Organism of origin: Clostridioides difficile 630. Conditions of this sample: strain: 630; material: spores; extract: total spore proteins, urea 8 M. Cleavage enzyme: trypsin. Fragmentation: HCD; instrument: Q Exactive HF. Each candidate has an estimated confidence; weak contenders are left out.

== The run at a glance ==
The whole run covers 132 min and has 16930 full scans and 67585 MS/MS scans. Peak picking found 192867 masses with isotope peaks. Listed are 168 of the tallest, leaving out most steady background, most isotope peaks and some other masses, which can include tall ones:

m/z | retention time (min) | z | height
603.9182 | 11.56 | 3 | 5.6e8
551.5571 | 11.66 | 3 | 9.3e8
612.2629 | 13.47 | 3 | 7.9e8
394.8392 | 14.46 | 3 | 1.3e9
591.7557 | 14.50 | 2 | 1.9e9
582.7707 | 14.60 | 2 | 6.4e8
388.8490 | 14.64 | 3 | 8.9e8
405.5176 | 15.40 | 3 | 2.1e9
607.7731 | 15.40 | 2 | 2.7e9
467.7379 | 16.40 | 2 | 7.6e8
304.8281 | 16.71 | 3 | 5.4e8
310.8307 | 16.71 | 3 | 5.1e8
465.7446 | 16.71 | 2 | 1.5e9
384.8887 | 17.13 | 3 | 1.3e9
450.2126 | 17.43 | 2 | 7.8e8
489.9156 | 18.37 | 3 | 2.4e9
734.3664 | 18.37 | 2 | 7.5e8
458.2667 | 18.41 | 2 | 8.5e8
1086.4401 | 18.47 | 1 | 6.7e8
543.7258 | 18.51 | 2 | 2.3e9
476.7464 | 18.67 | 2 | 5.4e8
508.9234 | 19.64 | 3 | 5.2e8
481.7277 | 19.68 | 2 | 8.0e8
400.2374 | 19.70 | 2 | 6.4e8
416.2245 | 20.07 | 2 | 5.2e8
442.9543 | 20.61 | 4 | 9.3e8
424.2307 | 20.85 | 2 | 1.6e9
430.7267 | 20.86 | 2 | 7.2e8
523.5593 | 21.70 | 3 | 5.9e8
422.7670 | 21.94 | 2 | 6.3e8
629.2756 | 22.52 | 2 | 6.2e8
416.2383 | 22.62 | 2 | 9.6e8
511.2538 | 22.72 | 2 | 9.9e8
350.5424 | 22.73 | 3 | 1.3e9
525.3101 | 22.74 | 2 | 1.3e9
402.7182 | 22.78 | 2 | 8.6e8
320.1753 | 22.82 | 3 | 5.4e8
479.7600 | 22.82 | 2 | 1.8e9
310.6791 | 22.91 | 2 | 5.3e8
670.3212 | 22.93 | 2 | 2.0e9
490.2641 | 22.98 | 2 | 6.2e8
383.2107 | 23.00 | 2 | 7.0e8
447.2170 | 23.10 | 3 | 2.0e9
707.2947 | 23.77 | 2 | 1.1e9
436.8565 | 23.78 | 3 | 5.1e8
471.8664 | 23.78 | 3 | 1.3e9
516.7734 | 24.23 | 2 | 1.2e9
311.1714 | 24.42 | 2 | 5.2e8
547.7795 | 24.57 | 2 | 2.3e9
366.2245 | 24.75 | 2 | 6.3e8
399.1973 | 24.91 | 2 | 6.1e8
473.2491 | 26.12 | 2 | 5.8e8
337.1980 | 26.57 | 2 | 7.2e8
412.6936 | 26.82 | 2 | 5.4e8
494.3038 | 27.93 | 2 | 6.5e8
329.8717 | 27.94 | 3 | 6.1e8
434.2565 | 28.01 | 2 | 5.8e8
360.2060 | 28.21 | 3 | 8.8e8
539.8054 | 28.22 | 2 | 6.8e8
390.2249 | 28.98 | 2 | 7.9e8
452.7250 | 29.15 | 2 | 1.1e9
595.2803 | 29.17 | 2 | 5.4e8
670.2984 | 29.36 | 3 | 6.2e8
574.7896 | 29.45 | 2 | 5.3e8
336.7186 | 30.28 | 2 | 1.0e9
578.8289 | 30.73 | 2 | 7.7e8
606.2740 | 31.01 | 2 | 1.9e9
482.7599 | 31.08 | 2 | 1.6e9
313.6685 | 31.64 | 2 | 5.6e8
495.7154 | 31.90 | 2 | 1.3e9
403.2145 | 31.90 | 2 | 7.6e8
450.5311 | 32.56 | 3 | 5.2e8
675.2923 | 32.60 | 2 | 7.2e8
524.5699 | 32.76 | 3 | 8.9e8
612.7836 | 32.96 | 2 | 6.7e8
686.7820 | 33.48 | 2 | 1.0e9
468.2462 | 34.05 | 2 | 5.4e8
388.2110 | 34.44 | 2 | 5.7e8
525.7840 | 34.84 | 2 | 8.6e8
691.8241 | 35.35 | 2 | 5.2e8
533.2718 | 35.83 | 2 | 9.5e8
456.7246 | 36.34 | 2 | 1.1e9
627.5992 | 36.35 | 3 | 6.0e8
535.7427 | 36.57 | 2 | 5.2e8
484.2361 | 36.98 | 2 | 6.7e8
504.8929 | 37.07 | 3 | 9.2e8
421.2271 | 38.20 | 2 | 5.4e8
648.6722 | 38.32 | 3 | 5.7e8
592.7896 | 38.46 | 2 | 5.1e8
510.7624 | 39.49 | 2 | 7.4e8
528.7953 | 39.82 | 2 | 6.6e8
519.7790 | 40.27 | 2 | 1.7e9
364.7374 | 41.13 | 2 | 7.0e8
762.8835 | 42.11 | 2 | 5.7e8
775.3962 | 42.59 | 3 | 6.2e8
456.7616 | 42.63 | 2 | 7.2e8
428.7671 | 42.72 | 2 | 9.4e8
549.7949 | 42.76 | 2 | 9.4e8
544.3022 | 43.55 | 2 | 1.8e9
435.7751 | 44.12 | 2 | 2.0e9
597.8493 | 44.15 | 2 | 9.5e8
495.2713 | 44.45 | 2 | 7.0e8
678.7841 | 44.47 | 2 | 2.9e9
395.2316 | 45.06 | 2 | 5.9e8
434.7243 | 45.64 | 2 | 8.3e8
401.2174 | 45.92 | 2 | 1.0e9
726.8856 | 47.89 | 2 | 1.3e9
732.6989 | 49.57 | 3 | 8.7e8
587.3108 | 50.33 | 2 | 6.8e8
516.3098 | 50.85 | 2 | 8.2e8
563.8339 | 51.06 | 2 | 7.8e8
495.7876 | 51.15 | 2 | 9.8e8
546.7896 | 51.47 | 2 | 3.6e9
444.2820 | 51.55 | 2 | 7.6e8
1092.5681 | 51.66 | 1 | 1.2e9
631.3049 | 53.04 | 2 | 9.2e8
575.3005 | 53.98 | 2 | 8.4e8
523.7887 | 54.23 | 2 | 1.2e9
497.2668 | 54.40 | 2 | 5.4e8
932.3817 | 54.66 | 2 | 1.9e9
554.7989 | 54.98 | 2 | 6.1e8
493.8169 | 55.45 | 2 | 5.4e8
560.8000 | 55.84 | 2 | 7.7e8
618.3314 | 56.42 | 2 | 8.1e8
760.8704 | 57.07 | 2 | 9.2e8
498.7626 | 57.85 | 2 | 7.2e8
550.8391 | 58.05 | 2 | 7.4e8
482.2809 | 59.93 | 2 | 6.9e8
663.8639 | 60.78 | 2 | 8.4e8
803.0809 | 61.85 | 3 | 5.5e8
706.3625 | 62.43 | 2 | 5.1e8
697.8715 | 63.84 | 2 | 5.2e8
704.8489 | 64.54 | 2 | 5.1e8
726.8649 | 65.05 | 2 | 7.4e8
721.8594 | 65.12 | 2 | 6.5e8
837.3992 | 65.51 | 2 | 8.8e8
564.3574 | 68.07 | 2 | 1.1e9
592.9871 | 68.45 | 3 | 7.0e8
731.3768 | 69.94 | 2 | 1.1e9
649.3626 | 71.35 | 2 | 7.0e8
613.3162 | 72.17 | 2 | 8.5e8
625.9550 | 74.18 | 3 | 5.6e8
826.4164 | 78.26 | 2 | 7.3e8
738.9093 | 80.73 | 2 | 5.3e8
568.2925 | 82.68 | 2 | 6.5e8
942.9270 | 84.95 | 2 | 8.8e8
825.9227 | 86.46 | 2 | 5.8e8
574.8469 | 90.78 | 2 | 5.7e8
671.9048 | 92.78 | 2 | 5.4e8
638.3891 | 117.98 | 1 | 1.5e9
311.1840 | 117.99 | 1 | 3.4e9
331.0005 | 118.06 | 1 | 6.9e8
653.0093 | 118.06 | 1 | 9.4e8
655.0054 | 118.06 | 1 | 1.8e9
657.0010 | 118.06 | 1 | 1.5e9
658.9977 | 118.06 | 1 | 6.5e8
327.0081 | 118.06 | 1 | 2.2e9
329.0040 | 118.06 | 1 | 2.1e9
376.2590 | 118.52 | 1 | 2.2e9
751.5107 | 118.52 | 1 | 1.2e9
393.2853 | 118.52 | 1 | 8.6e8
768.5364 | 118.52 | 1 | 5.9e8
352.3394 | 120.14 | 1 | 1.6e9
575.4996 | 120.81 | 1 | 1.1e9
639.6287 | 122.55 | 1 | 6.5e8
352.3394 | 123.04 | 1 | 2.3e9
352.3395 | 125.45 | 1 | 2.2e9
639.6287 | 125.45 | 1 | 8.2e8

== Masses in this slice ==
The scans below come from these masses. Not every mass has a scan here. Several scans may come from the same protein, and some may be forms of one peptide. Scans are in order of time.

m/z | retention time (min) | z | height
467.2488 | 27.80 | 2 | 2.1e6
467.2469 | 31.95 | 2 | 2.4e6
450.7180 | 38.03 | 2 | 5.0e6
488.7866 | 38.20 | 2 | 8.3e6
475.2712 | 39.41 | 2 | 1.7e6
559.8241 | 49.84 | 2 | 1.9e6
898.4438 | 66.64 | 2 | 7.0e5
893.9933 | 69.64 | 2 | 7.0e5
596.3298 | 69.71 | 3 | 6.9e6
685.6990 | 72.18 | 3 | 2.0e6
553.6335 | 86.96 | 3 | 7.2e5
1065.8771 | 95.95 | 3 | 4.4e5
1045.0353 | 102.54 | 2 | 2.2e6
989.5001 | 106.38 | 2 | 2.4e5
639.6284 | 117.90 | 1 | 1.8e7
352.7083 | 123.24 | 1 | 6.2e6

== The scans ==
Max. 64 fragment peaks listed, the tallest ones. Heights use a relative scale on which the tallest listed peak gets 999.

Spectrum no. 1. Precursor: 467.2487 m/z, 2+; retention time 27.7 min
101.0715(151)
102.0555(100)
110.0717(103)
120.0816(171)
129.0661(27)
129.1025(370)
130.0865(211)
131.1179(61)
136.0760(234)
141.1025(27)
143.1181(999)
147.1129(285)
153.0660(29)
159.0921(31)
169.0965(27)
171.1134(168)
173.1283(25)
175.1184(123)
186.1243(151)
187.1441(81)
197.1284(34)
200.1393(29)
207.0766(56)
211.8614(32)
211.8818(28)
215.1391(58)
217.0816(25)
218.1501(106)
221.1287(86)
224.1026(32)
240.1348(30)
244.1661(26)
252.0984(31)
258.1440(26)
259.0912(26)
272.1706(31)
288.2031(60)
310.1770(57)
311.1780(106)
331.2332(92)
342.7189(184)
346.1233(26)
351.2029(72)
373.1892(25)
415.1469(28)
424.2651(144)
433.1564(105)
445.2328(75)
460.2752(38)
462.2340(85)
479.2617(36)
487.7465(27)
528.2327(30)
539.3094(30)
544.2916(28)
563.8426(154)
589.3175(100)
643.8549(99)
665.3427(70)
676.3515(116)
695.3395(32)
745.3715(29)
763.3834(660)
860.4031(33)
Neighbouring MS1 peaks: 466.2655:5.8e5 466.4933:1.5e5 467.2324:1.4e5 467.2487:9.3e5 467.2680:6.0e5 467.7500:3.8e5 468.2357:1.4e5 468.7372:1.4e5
Fragment annotation:
y1 +K	147.1129
y2 +A	218.1501
y3 +L	331.2332
y4 +E	460.2752
y5 +E	589.3175
y6 +S	676.3515
y7 +S	763.3834
b2 +GL	171.1134
b3 +S	258.1440
y1-H2O	129.1025
y1-NH3	130.0865
y2-H2O	200.1393
y7-H2O	745.3715
y7-H2O^2+	373.1892
b3-H2O	240.1348
a2	143.1181
int. SE	217.0816
int. EE	259.0912
int. SEE	346.1233
int. SSEE	433.1564
immonium E	102.0555
Candidate: GLSSEELAK (prob. 99%)
Source protein: Ribosomal RNA large subunit methyltransferase H (rlmH, Q181Q1)

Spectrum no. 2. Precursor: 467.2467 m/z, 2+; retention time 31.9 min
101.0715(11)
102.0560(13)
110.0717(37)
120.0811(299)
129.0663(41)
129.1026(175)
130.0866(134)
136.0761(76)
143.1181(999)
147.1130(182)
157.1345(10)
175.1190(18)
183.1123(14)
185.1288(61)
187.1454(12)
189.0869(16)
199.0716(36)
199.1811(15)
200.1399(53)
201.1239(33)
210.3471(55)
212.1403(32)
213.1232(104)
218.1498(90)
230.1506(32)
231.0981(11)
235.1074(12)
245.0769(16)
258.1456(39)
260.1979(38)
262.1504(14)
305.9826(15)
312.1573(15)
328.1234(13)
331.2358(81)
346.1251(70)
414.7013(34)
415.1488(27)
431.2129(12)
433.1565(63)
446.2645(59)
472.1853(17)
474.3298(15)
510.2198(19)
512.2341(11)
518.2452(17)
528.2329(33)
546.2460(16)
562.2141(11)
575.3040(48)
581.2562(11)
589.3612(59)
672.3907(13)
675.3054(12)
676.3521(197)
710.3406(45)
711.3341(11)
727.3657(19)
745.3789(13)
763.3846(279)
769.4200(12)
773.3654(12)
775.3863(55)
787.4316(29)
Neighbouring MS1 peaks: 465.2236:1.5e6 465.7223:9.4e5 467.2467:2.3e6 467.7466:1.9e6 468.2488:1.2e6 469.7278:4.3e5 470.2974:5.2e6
Same precursor as scan 1, but 4 min later. Shared peaks include that scan's b3, y1, y2, y3, y6 and y7.
Fragment annotation:
y1 +K	147.1130
y2 +A	218.1498
y3 +L	331.2358
y6 +SEE	676.3521
y7 +S	763.3846
b3 +GLS	258.1456
y1-H2O	129.1026
y1-NH3	130.0866
y2-H2O	200.1399
y2-NH3	201.1239
y7-H2O	745.3789
a2	143.1181
a3	230.1506
int. LA-CO	157.1345
int. LA	185.1288
int. SEE	346.1251
int. SSEE	433.1565
immonium E	102.0560
Candidate: GLSSEELAK (prob. 95%)
Source protein: Ribosomal RNA large subunit methyltransferase H (rlmH, Q181Q1)

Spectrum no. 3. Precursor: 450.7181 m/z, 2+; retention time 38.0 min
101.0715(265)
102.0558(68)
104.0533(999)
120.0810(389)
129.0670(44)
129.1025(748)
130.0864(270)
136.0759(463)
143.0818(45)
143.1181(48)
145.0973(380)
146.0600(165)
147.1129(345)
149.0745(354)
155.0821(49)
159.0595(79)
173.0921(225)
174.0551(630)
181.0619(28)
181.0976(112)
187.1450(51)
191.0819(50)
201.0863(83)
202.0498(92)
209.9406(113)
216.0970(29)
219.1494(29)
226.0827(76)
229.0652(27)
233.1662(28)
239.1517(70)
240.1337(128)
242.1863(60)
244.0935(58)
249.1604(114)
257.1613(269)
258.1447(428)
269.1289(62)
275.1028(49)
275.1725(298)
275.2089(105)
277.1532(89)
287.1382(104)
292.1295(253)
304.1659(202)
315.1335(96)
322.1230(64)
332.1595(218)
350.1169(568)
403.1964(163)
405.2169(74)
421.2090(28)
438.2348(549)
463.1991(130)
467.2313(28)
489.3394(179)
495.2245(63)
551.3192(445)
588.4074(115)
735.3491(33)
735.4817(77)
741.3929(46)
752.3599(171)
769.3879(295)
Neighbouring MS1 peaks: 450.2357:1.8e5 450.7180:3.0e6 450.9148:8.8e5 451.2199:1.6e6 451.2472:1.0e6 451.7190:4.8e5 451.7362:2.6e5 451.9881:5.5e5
Fragment annotation:
y1 +K	147.1129
y4 +GFS	438.2348
y5 +L	551.3192
y7 +SM	769.3879
b3 +MSM	350.1169
b4 +L	463.1991
y1-H2O	129.1025
y1-NH3	130.0864
y4-NH3	421.2090
y7-NH3	752.3599
a2	191.0819
a3	322.1230
int. GFS	292.1295
immonium M	104.0533
immonium F	120.0810
Candidate: MSMLGFSK (prob. 35%)
Source protein: DUF4116 domain-containing protein (KRM00_003923, A0AAN5VQC0), if the peptide is right

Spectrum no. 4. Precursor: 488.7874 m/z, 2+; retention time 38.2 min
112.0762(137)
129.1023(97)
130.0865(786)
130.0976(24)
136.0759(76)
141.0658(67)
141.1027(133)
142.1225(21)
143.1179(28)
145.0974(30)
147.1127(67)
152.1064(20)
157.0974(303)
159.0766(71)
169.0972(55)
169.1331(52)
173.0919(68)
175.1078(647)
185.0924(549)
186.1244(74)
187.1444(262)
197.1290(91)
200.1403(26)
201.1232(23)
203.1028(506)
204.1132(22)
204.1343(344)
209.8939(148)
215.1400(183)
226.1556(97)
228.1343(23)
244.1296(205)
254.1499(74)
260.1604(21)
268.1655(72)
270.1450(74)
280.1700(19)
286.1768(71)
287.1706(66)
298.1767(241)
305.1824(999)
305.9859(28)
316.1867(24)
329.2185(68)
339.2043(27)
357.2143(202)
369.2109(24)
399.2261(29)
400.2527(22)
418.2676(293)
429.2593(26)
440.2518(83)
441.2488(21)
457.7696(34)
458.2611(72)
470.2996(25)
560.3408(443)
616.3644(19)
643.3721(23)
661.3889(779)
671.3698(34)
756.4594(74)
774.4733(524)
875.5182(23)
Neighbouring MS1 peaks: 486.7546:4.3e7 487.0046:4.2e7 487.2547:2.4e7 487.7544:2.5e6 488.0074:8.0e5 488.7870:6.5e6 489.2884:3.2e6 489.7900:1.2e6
Fragment annotation: no assignments
Candidate: unknown

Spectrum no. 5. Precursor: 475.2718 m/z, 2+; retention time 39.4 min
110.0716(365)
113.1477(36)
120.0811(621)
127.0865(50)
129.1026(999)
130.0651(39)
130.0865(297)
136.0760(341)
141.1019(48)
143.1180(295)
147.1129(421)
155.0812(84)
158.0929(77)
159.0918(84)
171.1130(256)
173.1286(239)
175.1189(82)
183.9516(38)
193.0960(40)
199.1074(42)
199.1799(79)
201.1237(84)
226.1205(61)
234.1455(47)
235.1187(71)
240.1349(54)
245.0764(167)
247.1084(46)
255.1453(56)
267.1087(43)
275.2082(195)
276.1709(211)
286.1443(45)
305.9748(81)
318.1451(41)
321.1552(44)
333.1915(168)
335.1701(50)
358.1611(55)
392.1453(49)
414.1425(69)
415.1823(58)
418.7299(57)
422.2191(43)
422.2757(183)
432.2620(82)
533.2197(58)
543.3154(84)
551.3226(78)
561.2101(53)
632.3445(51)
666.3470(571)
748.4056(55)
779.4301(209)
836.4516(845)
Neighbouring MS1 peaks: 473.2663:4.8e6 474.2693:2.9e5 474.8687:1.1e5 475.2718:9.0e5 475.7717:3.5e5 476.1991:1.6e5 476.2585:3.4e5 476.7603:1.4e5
Fragment annotation:
y1 +K	147.1129
y2 +K	275.2082
y3 +F	422.2757
y4 +E	551.3226
y5 +D	666.3470
y6 +I	779.4301
y7 +G	836.4516
y7^2+	418.7299
b2 +LG	171.1130
y1-H2O	129.1026
y1-NH3	130.0865
a2	143.1180
int. DE	245.0764
int. FK	276.1709
int. IDE	358.1611
int. DEF	392.1453
int. GIDE	415.1823
immonium F	120.0811
Candidate: LGIDEFKK (prob. 99%)
Source protein: Ribosomal RNA large subunit methyltransferase H (rlmH, Q181Q1)

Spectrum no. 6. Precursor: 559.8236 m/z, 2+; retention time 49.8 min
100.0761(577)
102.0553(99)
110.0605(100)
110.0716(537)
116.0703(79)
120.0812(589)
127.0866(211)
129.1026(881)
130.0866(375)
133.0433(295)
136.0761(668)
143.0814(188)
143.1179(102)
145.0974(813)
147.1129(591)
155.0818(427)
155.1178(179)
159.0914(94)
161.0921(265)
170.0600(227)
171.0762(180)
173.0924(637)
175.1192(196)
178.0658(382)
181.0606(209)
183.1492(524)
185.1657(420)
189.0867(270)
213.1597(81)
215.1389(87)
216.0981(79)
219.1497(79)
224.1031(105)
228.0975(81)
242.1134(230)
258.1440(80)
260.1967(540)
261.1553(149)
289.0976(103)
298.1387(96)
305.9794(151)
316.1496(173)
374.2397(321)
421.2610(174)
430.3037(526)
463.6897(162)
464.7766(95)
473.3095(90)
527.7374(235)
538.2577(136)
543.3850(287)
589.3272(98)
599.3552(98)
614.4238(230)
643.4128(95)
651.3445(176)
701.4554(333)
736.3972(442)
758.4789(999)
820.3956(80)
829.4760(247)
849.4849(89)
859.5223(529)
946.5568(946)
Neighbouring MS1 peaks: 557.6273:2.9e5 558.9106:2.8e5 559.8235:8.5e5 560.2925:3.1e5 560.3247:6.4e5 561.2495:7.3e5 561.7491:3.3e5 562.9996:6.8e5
Fragment annotation:
y1 +K	147.1129
y2 +L	260.1967
y4 +GI	430.3037
y5 +I	543.3850
y6 +A	614.4238
y7 +S	701.4554
y8 +G	758.4789
y9 +T	859.5223
y10 +S	946.5568
b2 +AT	173.0924
y1-H2O	129.1026
y1-NH3	130.0866
y9-H2O^2+	421.2610
y10-H2O^2+	464.7766
b2-H2O	155.0818
b3-H2O	242.1134
a2	145.0974
int. TS-CO	161.0921
int. TS-H2O	171.0762
int. TS	189.0867
int. GSA	216.0981
Candidate: ATSTGSAIGILK (prob. 99%)
Source protein: Uncharacterized protein (CD630_17280, Q186T6)

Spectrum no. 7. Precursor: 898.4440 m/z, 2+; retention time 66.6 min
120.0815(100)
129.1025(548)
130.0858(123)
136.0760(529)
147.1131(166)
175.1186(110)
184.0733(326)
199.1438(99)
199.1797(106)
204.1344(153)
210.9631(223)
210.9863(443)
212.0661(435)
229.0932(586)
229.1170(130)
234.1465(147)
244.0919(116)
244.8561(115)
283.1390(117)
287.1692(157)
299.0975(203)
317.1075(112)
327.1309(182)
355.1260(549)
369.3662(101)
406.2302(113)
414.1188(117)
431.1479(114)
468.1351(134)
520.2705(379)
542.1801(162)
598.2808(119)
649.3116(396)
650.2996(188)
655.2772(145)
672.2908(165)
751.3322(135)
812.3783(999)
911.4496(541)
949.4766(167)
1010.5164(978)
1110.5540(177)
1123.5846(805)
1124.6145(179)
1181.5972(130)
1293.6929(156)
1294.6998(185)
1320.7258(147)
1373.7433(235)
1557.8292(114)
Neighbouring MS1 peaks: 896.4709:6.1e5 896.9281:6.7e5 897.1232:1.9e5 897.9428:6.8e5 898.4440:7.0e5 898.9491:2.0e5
Fragment annotation:
y1 +K	147.1131
y2 +G	204.1344
y4 +TT	406.2302
y5 +N	520.2705
y6 +E	649.3116
y7 +Y	812.3783
y8 +V	911.4496
y9 +V	1010.5164
y10 +I	1123.5846
y12 +GL	1293.6929
b2 +NN	229.0932
b4 +SD	431.1479
b7 +AGL	672.2908
y1-H2O	129.1025
y1-NH3	130.0858
y3-H2O	287.1692
b2-NH3	212.0661
b3-NH3	299.0975
b4-NH3	414.1188
b6-NH3	542.1801
b7-NH3	655.2772
int. VV	199.1438
int. EN	244.0919
int. NSD	317.1075
immonium Y	136.0760
y12 iso1	1294.6998
Candidate: NNSDAGLIVVYENTTGK at M+1 (prob. 99%)
Source protein: Uncharacterized protein (CD630_17280, Q186T6)

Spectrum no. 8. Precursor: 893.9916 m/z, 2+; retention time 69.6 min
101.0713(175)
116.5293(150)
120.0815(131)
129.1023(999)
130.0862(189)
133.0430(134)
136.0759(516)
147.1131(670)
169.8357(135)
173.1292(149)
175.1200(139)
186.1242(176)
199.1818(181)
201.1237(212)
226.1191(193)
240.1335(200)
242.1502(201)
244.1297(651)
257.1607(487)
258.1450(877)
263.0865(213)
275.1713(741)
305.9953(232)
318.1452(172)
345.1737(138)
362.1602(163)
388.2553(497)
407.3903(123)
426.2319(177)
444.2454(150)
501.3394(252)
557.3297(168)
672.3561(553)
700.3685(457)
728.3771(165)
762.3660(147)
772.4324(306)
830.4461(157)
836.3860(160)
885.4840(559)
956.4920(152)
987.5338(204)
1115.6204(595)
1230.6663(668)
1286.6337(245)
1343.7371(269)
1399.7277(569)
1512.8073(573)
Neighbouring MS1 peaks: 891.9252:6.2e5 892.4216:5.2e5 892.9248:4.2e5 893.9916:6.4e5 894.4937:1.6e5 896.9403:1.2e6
Fragment annotation:
y1 +K	147.1131
y2 +Q	275.1713
y3 +I	388.2553
y4 +L	501.3394
y8	987.5338
y9 +K	1115.6204
y10 +D	1230.6663
y11 +L	1343.7371
y13^2+ +TV	772.4324
b2 +KD	244.1297
b3 +T	345.1737
b4 +V	444.2454
b5 +L	557.3297
b6 +D	672.3561
b11	1286.6337
b12 +L	1399.7277
b12^2+	700.3685
b13 +I	1512.8073
y1-H2O	129.1023
y1-NH3	130.0862
y2-H2O	257.1607
y2-NH3	258.1450
b2-H2O	226.1191
b4-H2O	426.2319
parent-NH3^2+	885.4840
int. TV-CO	173.1292
int. TV	201.1237
int. IQ	242.1502
immonium Q	101.0713
Candidate: KDTVLDKDIEELIQK (prob. 99%)
Source protein: Cysteine--tRNA ligase (cysS, Q18CD5)

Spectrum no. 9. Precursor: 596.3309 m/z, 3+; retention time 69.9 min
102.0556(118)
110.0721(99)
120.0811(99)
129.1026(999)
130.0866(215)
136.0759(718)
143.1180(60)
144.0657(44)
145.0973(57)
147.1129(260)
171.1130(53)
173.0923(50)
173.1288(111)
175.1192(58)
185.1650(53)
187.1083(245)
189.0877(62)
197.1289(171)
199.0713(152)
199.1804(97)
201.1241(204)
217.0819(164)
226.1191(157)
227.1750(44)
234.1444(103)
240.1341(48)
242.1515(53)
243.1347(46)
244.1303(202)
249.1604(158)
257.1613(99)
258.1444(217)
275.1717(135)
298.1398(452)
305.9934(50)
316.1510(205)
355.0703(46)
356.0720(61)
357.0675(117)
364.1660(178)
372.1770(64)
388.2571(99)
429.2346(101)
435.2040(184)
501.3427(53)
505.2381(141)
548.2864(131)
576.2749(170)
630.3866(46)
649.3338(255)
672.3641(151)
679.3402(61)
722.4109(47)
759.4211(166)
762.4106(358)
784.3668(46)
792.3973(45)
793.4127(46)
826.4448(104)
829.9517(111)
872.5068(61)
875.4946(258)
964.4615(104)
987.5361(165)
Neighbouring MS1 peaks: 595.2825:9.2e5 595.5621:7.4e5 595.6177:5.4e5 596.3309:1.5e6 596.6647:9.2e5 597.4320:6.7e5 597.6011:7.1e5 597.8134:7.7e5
The same neutral mass as scan 8, in a different charge state and at about the same time. The peaks in common include that scan's b2, b6, y1, y2, y3, y4 and y8.
Fragment annotation:
y1 +K	147.1129
y2 +Q	275.1717
y3 +I	388.2571
y4 +L	501.3427
y5 +E	630.3866
y6 +E	759.4211
y7 +I	872.5068
y8 +D	987.5361
y14^2+	829.9517
b2 +KD	244.1303
b3^2+ +T	173.0923
b6 +VLD	672.3641
y1-H2O	129.1026
y1-NH3	130.0866
y2-H2O	257.1613
y2-NH3	258.1444
b2-H2O	226.1191
int. DTV-H2O	298.1398
int. DTV	316.1510
int. IEE	372.1770
int. DTVL	429.2346
immonium E	102.0556
Candidate: KDTVLDKDIEELIQK (prob. 99%)
Source protein: Cysteine--tRNA ligase (cysS, Q18CD5)

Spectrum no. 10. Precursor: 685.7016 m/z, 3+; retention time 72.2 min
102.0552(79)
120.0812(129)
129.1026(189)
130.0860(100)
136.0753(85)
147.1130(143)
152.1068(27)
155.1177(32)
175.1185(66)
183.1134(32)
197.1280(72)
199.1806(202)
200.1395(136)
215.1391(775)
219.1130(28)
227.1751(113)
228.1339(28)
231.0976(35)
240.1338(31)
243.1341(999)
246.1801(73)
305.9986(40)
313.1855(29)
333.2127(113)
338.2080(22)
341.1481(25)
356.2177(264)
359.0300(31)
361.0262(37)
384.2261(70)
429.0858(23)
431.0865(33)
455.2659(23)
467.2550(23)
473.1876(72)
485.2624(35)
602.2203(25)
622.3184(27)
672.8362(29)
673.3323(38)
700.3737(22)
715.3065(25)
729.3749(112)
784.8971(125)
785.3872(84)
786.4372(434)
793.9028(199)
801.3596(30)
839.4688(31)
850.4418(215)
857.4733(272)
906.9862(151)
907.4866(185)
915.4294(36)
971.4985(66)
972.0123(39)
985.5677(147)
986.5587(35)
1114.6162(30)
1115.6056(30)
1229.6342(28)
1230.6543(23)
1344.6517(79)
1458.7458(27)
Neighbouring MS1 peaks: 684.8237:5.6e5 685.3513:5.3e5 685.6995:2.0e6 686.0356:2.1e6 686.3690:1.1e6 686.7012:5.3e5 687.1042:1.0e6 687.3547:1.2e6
Fragment annotation:
y1 +K	147.1130
y2 +V	246.1801
y3 +S	333.2127
y7	786.4372
y8 +A	857.4733
y9 +K	985.5677
y10 +E	1114.6162
y11 +D	1229.6342
y12 +D	1344.6517
y12^2+	672.8362
y13^2+ +L	729.3749
y14^2+ +E	793.9028
y15^2+ +I	850.4418
y16^2+ +I	906.9862
y17^2+ +E	971.4985
b2 +LE	243.1341
b3 +I	356.2177
y1-H2O	129.1026
y1-NH3	130.0860
y8-H2O	839.4688
y14-H2O^2+	784.8971
y14-NH3^2+	785.3872
b3-H2O	338.2080
a2	215.1391
int. II-CO	199.1806
int. KA	200.1395
int. II	227.1751
int. NL	228.1339
int. PEN	341.1481
int. ELDD	473.1876
int. EIIE	485.2624
immonium E	102.0552
y12^2+ iso1	673.3323
y16^2+ iso1	907.4866
Candidate: LEIIELDDEKAPENLSVK (prob. 99%)
Source protein: Ribosomal RNA large subunit methyltransferase H (rlmH, Q181Q1)

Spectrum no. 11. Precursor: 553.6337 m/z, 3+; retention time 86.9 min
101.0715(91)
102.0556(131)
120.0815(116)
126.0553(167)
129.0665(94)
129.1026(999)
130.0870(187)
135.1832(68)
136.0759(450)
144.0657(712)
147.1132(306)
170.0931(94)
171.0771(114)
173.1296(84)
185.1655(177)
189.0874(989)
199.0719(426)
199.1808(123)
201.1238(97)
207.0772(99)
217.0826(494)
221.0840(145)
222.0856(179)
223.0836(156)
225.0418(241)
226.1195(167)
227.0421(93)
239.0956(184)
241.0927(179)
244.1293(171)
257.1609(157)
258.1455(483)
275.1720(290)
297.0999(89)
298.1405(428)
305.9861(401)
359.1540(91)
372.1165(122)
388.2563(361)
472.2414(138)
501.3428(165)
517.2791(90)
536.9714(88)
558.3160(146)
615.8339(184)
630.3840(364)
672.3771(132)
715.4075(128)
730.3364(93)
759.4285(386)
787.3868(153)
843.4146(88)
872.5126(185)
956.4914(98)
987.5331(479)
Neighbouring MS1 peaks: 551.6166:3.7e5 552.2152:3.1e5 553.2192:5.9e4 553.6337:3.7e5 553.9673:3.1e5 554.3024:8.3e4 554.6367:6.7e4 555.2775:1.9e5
Compared with scan 8, this peptide measures about 128.09 Da lighter. The peaks in common include that scan's y1, y2, y3, y4 and y8. Moved by the same mass: that scan's b3 to 217.0826 (b2 here).
Fragment annotation:
y1 +K	147.1132
y2 +Q	275.1720
y3 +I	388.2563
y4 +L	501.3428
y5 +E	630.3840
y6 +E	759.4285
y7 +I	872.5126
y8 +D	987.5331
y9^2+ +K	558.3160
y10^2+ +D	615.8339
y11^2+ +L	672.3771
b2 +DT	217.0826
b7	787.3868
y1-H2O	129.1026
y1-NH3	130.0870
y2-H2O	257.1609
y2-NH3	258.1455
b2-H2O	199.0719
b3-H2O	298.1405
a2	189.0874
int. TV-CO	173.1296
int. TV	201.1238
int. DK	244.1293
int. LDKD	472.2414
immonium Q	101.0715
immonium E	102.0556
Candidate: DTVLDKDIEELIQK (prob. 99%)
Source protein: Cysteine--tRNA ligase (cysS, Q18CD5)

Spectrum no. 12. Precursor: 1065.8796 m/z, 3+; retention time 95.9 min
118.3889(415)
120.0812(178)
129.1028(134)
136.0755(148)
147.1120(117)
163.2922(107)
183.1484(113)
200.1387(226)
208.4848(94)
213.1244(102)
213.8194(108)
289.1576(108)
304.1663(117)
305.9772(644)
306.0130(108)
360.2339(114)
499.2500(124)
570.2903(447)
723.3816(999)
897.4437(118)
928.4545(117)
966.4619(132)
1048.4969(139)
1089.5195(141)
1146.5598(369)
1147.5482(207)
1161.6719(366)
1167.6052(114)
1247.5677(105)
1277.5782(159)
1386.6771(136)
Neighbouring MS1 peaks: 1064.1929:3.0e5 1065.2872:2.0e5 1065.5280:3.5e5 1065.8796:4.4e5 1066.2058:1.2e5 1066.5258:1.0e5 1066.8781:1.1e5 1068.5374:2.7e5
Fragment annotation: no assignments
Candidate: not identified

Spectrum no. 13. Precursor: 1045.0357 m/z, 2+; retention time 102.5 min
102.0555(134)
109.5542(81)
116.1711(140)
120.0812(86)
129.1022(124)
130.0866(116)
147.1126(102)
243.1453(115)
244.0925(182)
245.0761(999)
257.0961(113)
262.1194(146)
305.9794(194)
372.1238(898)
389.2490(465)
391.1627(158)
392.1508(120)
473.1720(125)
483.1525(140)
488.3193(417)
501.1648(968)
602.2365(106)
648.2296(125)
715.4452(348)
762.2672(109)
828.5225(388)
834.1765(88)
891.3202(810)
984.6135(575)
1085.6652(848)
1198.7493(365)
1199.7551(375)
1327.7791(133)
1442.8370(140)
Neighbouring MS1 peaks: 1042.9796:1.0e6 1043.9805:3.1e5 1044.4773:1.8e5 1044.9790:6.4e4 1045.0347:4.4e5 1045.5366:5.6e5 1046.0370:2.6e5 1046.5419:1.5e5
Fragment annotation:
y1 +K	147.1126
y3 +NK	389.2490
y4 +V	488.3193
y6 +NI	715.4452
y7 +L	828.5225
y9 +GV	984.6135
y10 +T	1085.6652
y11 +L	1198.7493
y12 +E	1327.7791
b2 +C[Pyro-carbamidomethyl]L	257.0961
b3 +D	372.1238
b4 +E	501.1648
b5 +F	648.2296
b6 +N	762.2672
b7 +E	891.3202
y1-H2O	129.1022
y1-NH3	130.0866
b4-H2O	483.1525
a4	473.1720
int. NK	243.1453
int. NE	244.0925
int. DE	245.0761
int. FN	262.1194
int. EFN	391.1627
immonium E	102.0555
immonium F	120.0812
y11 iso1	1199.7551
Candidate: C[Pyro-carbamidomethyl]LDEFNELTGVLNIVNKK (prob. 75%)
Source protein: Cysteine--tRNA ligase (cysS, Q18CD5), if the peptide is right

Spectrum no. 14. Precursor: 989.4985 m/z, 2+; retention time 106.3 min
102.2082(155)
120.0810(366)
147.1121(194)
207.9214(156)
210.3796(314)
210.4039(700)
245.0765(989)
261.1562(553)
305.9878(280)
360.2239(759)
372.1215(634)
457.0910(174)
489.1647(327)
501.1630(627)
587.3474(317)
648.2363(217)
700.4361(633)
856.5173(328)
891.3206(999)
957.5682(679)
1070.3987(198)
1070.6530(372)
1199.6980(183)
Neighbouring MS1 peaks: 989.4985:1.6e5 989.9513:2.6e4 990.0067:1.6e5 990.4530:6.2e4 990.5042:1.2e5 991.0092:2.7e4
Fragment annotation:
y1 +K	147.1121
y2 +N	261.1562
y3 +V	360.2239
y5 +NI	587.3474
y6 +L	700.4361
y8 +GV	856.5173
y9 +T	957.5682
y10 +L	1070.6530
y11 +E	1199.6980
b7-NH3	891.3206
int. DE	245.0765
immonium F	120.0810
Candidate: C[Carbamidomethyl]LDEFNELTGVLNIVNK (prob. 99%)
Source protein: Cysteine--tRNA ligase (cysS, Q18CD5)

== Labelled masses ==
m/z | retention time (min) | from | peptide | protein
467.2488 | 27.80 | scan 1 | GLSSEELAK | rlmH
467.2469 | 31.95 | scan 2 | GLSSEELAK | rlmH
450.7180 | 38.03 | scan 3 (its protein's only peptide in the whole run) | MSMLGFSK (only a guess) | DUF4116 domain-containing protein (A0AAN5VQC0), if the peptide is right (rests on one peptide)
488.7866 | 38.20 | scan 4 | unlabelled | -
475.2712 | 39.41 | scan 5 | LGIDEFKK | rlmH
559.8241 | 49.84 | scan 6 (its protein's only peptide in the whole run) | ATSTGSAIGILK | Uncharacterized protein (Q186T6) (rests on one peptide)
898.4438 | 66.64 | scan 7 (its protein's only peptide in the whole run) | NNSDAGLIVVYENTTGK at M+1 | Uncharacterized protein (Q186T6) (rests on one peptide)
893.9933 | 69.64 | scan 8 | KDTVLDKDIEELIQK | cysS
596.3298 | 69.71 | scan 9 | KDTVLDKDIEELIQK | cysS
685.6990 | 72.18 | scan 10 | LEIIELDDEKAPENLSVK | rlmH
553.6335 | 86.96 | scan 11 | DTVLDKDIEELIQK | cysS
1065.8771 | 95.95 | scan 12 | unlabelled | -
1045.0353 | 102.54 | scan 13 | C[Pyro-carbamidomethyl]LDEFNELTGVLNIVNKK (uncertain) | cysS, if the peptide is right
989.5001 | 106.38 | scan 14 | C[Carbamidomethyl]LDEFNELTGVLNIVNK | cysS
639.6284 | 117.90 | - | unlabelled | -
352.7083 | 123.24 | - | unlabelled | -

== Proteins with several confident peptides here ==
- Scans 1, 2, 5 and 10: 3 peptides of Ribosomal RNA large subunit methyltransferase H (rlmH, Q181Q1). These scans cover residues 18-25, 33-50 and 82-90 of its 159 residues.
- Scans 6 and 7: 2 peptides of Uncharacterized protein (CD630_17280, Q186T6). These scans cover residues 53-69 and 74-85 of its 107 residues.
- Scans 8, 9, 11 and 14: 3 peptides of Cysteine--tRNA ligase (cysS, Q18CD5). These scans cover residues 394-410 and 412-426 of its 465 residues. Scan 13 may belong here too.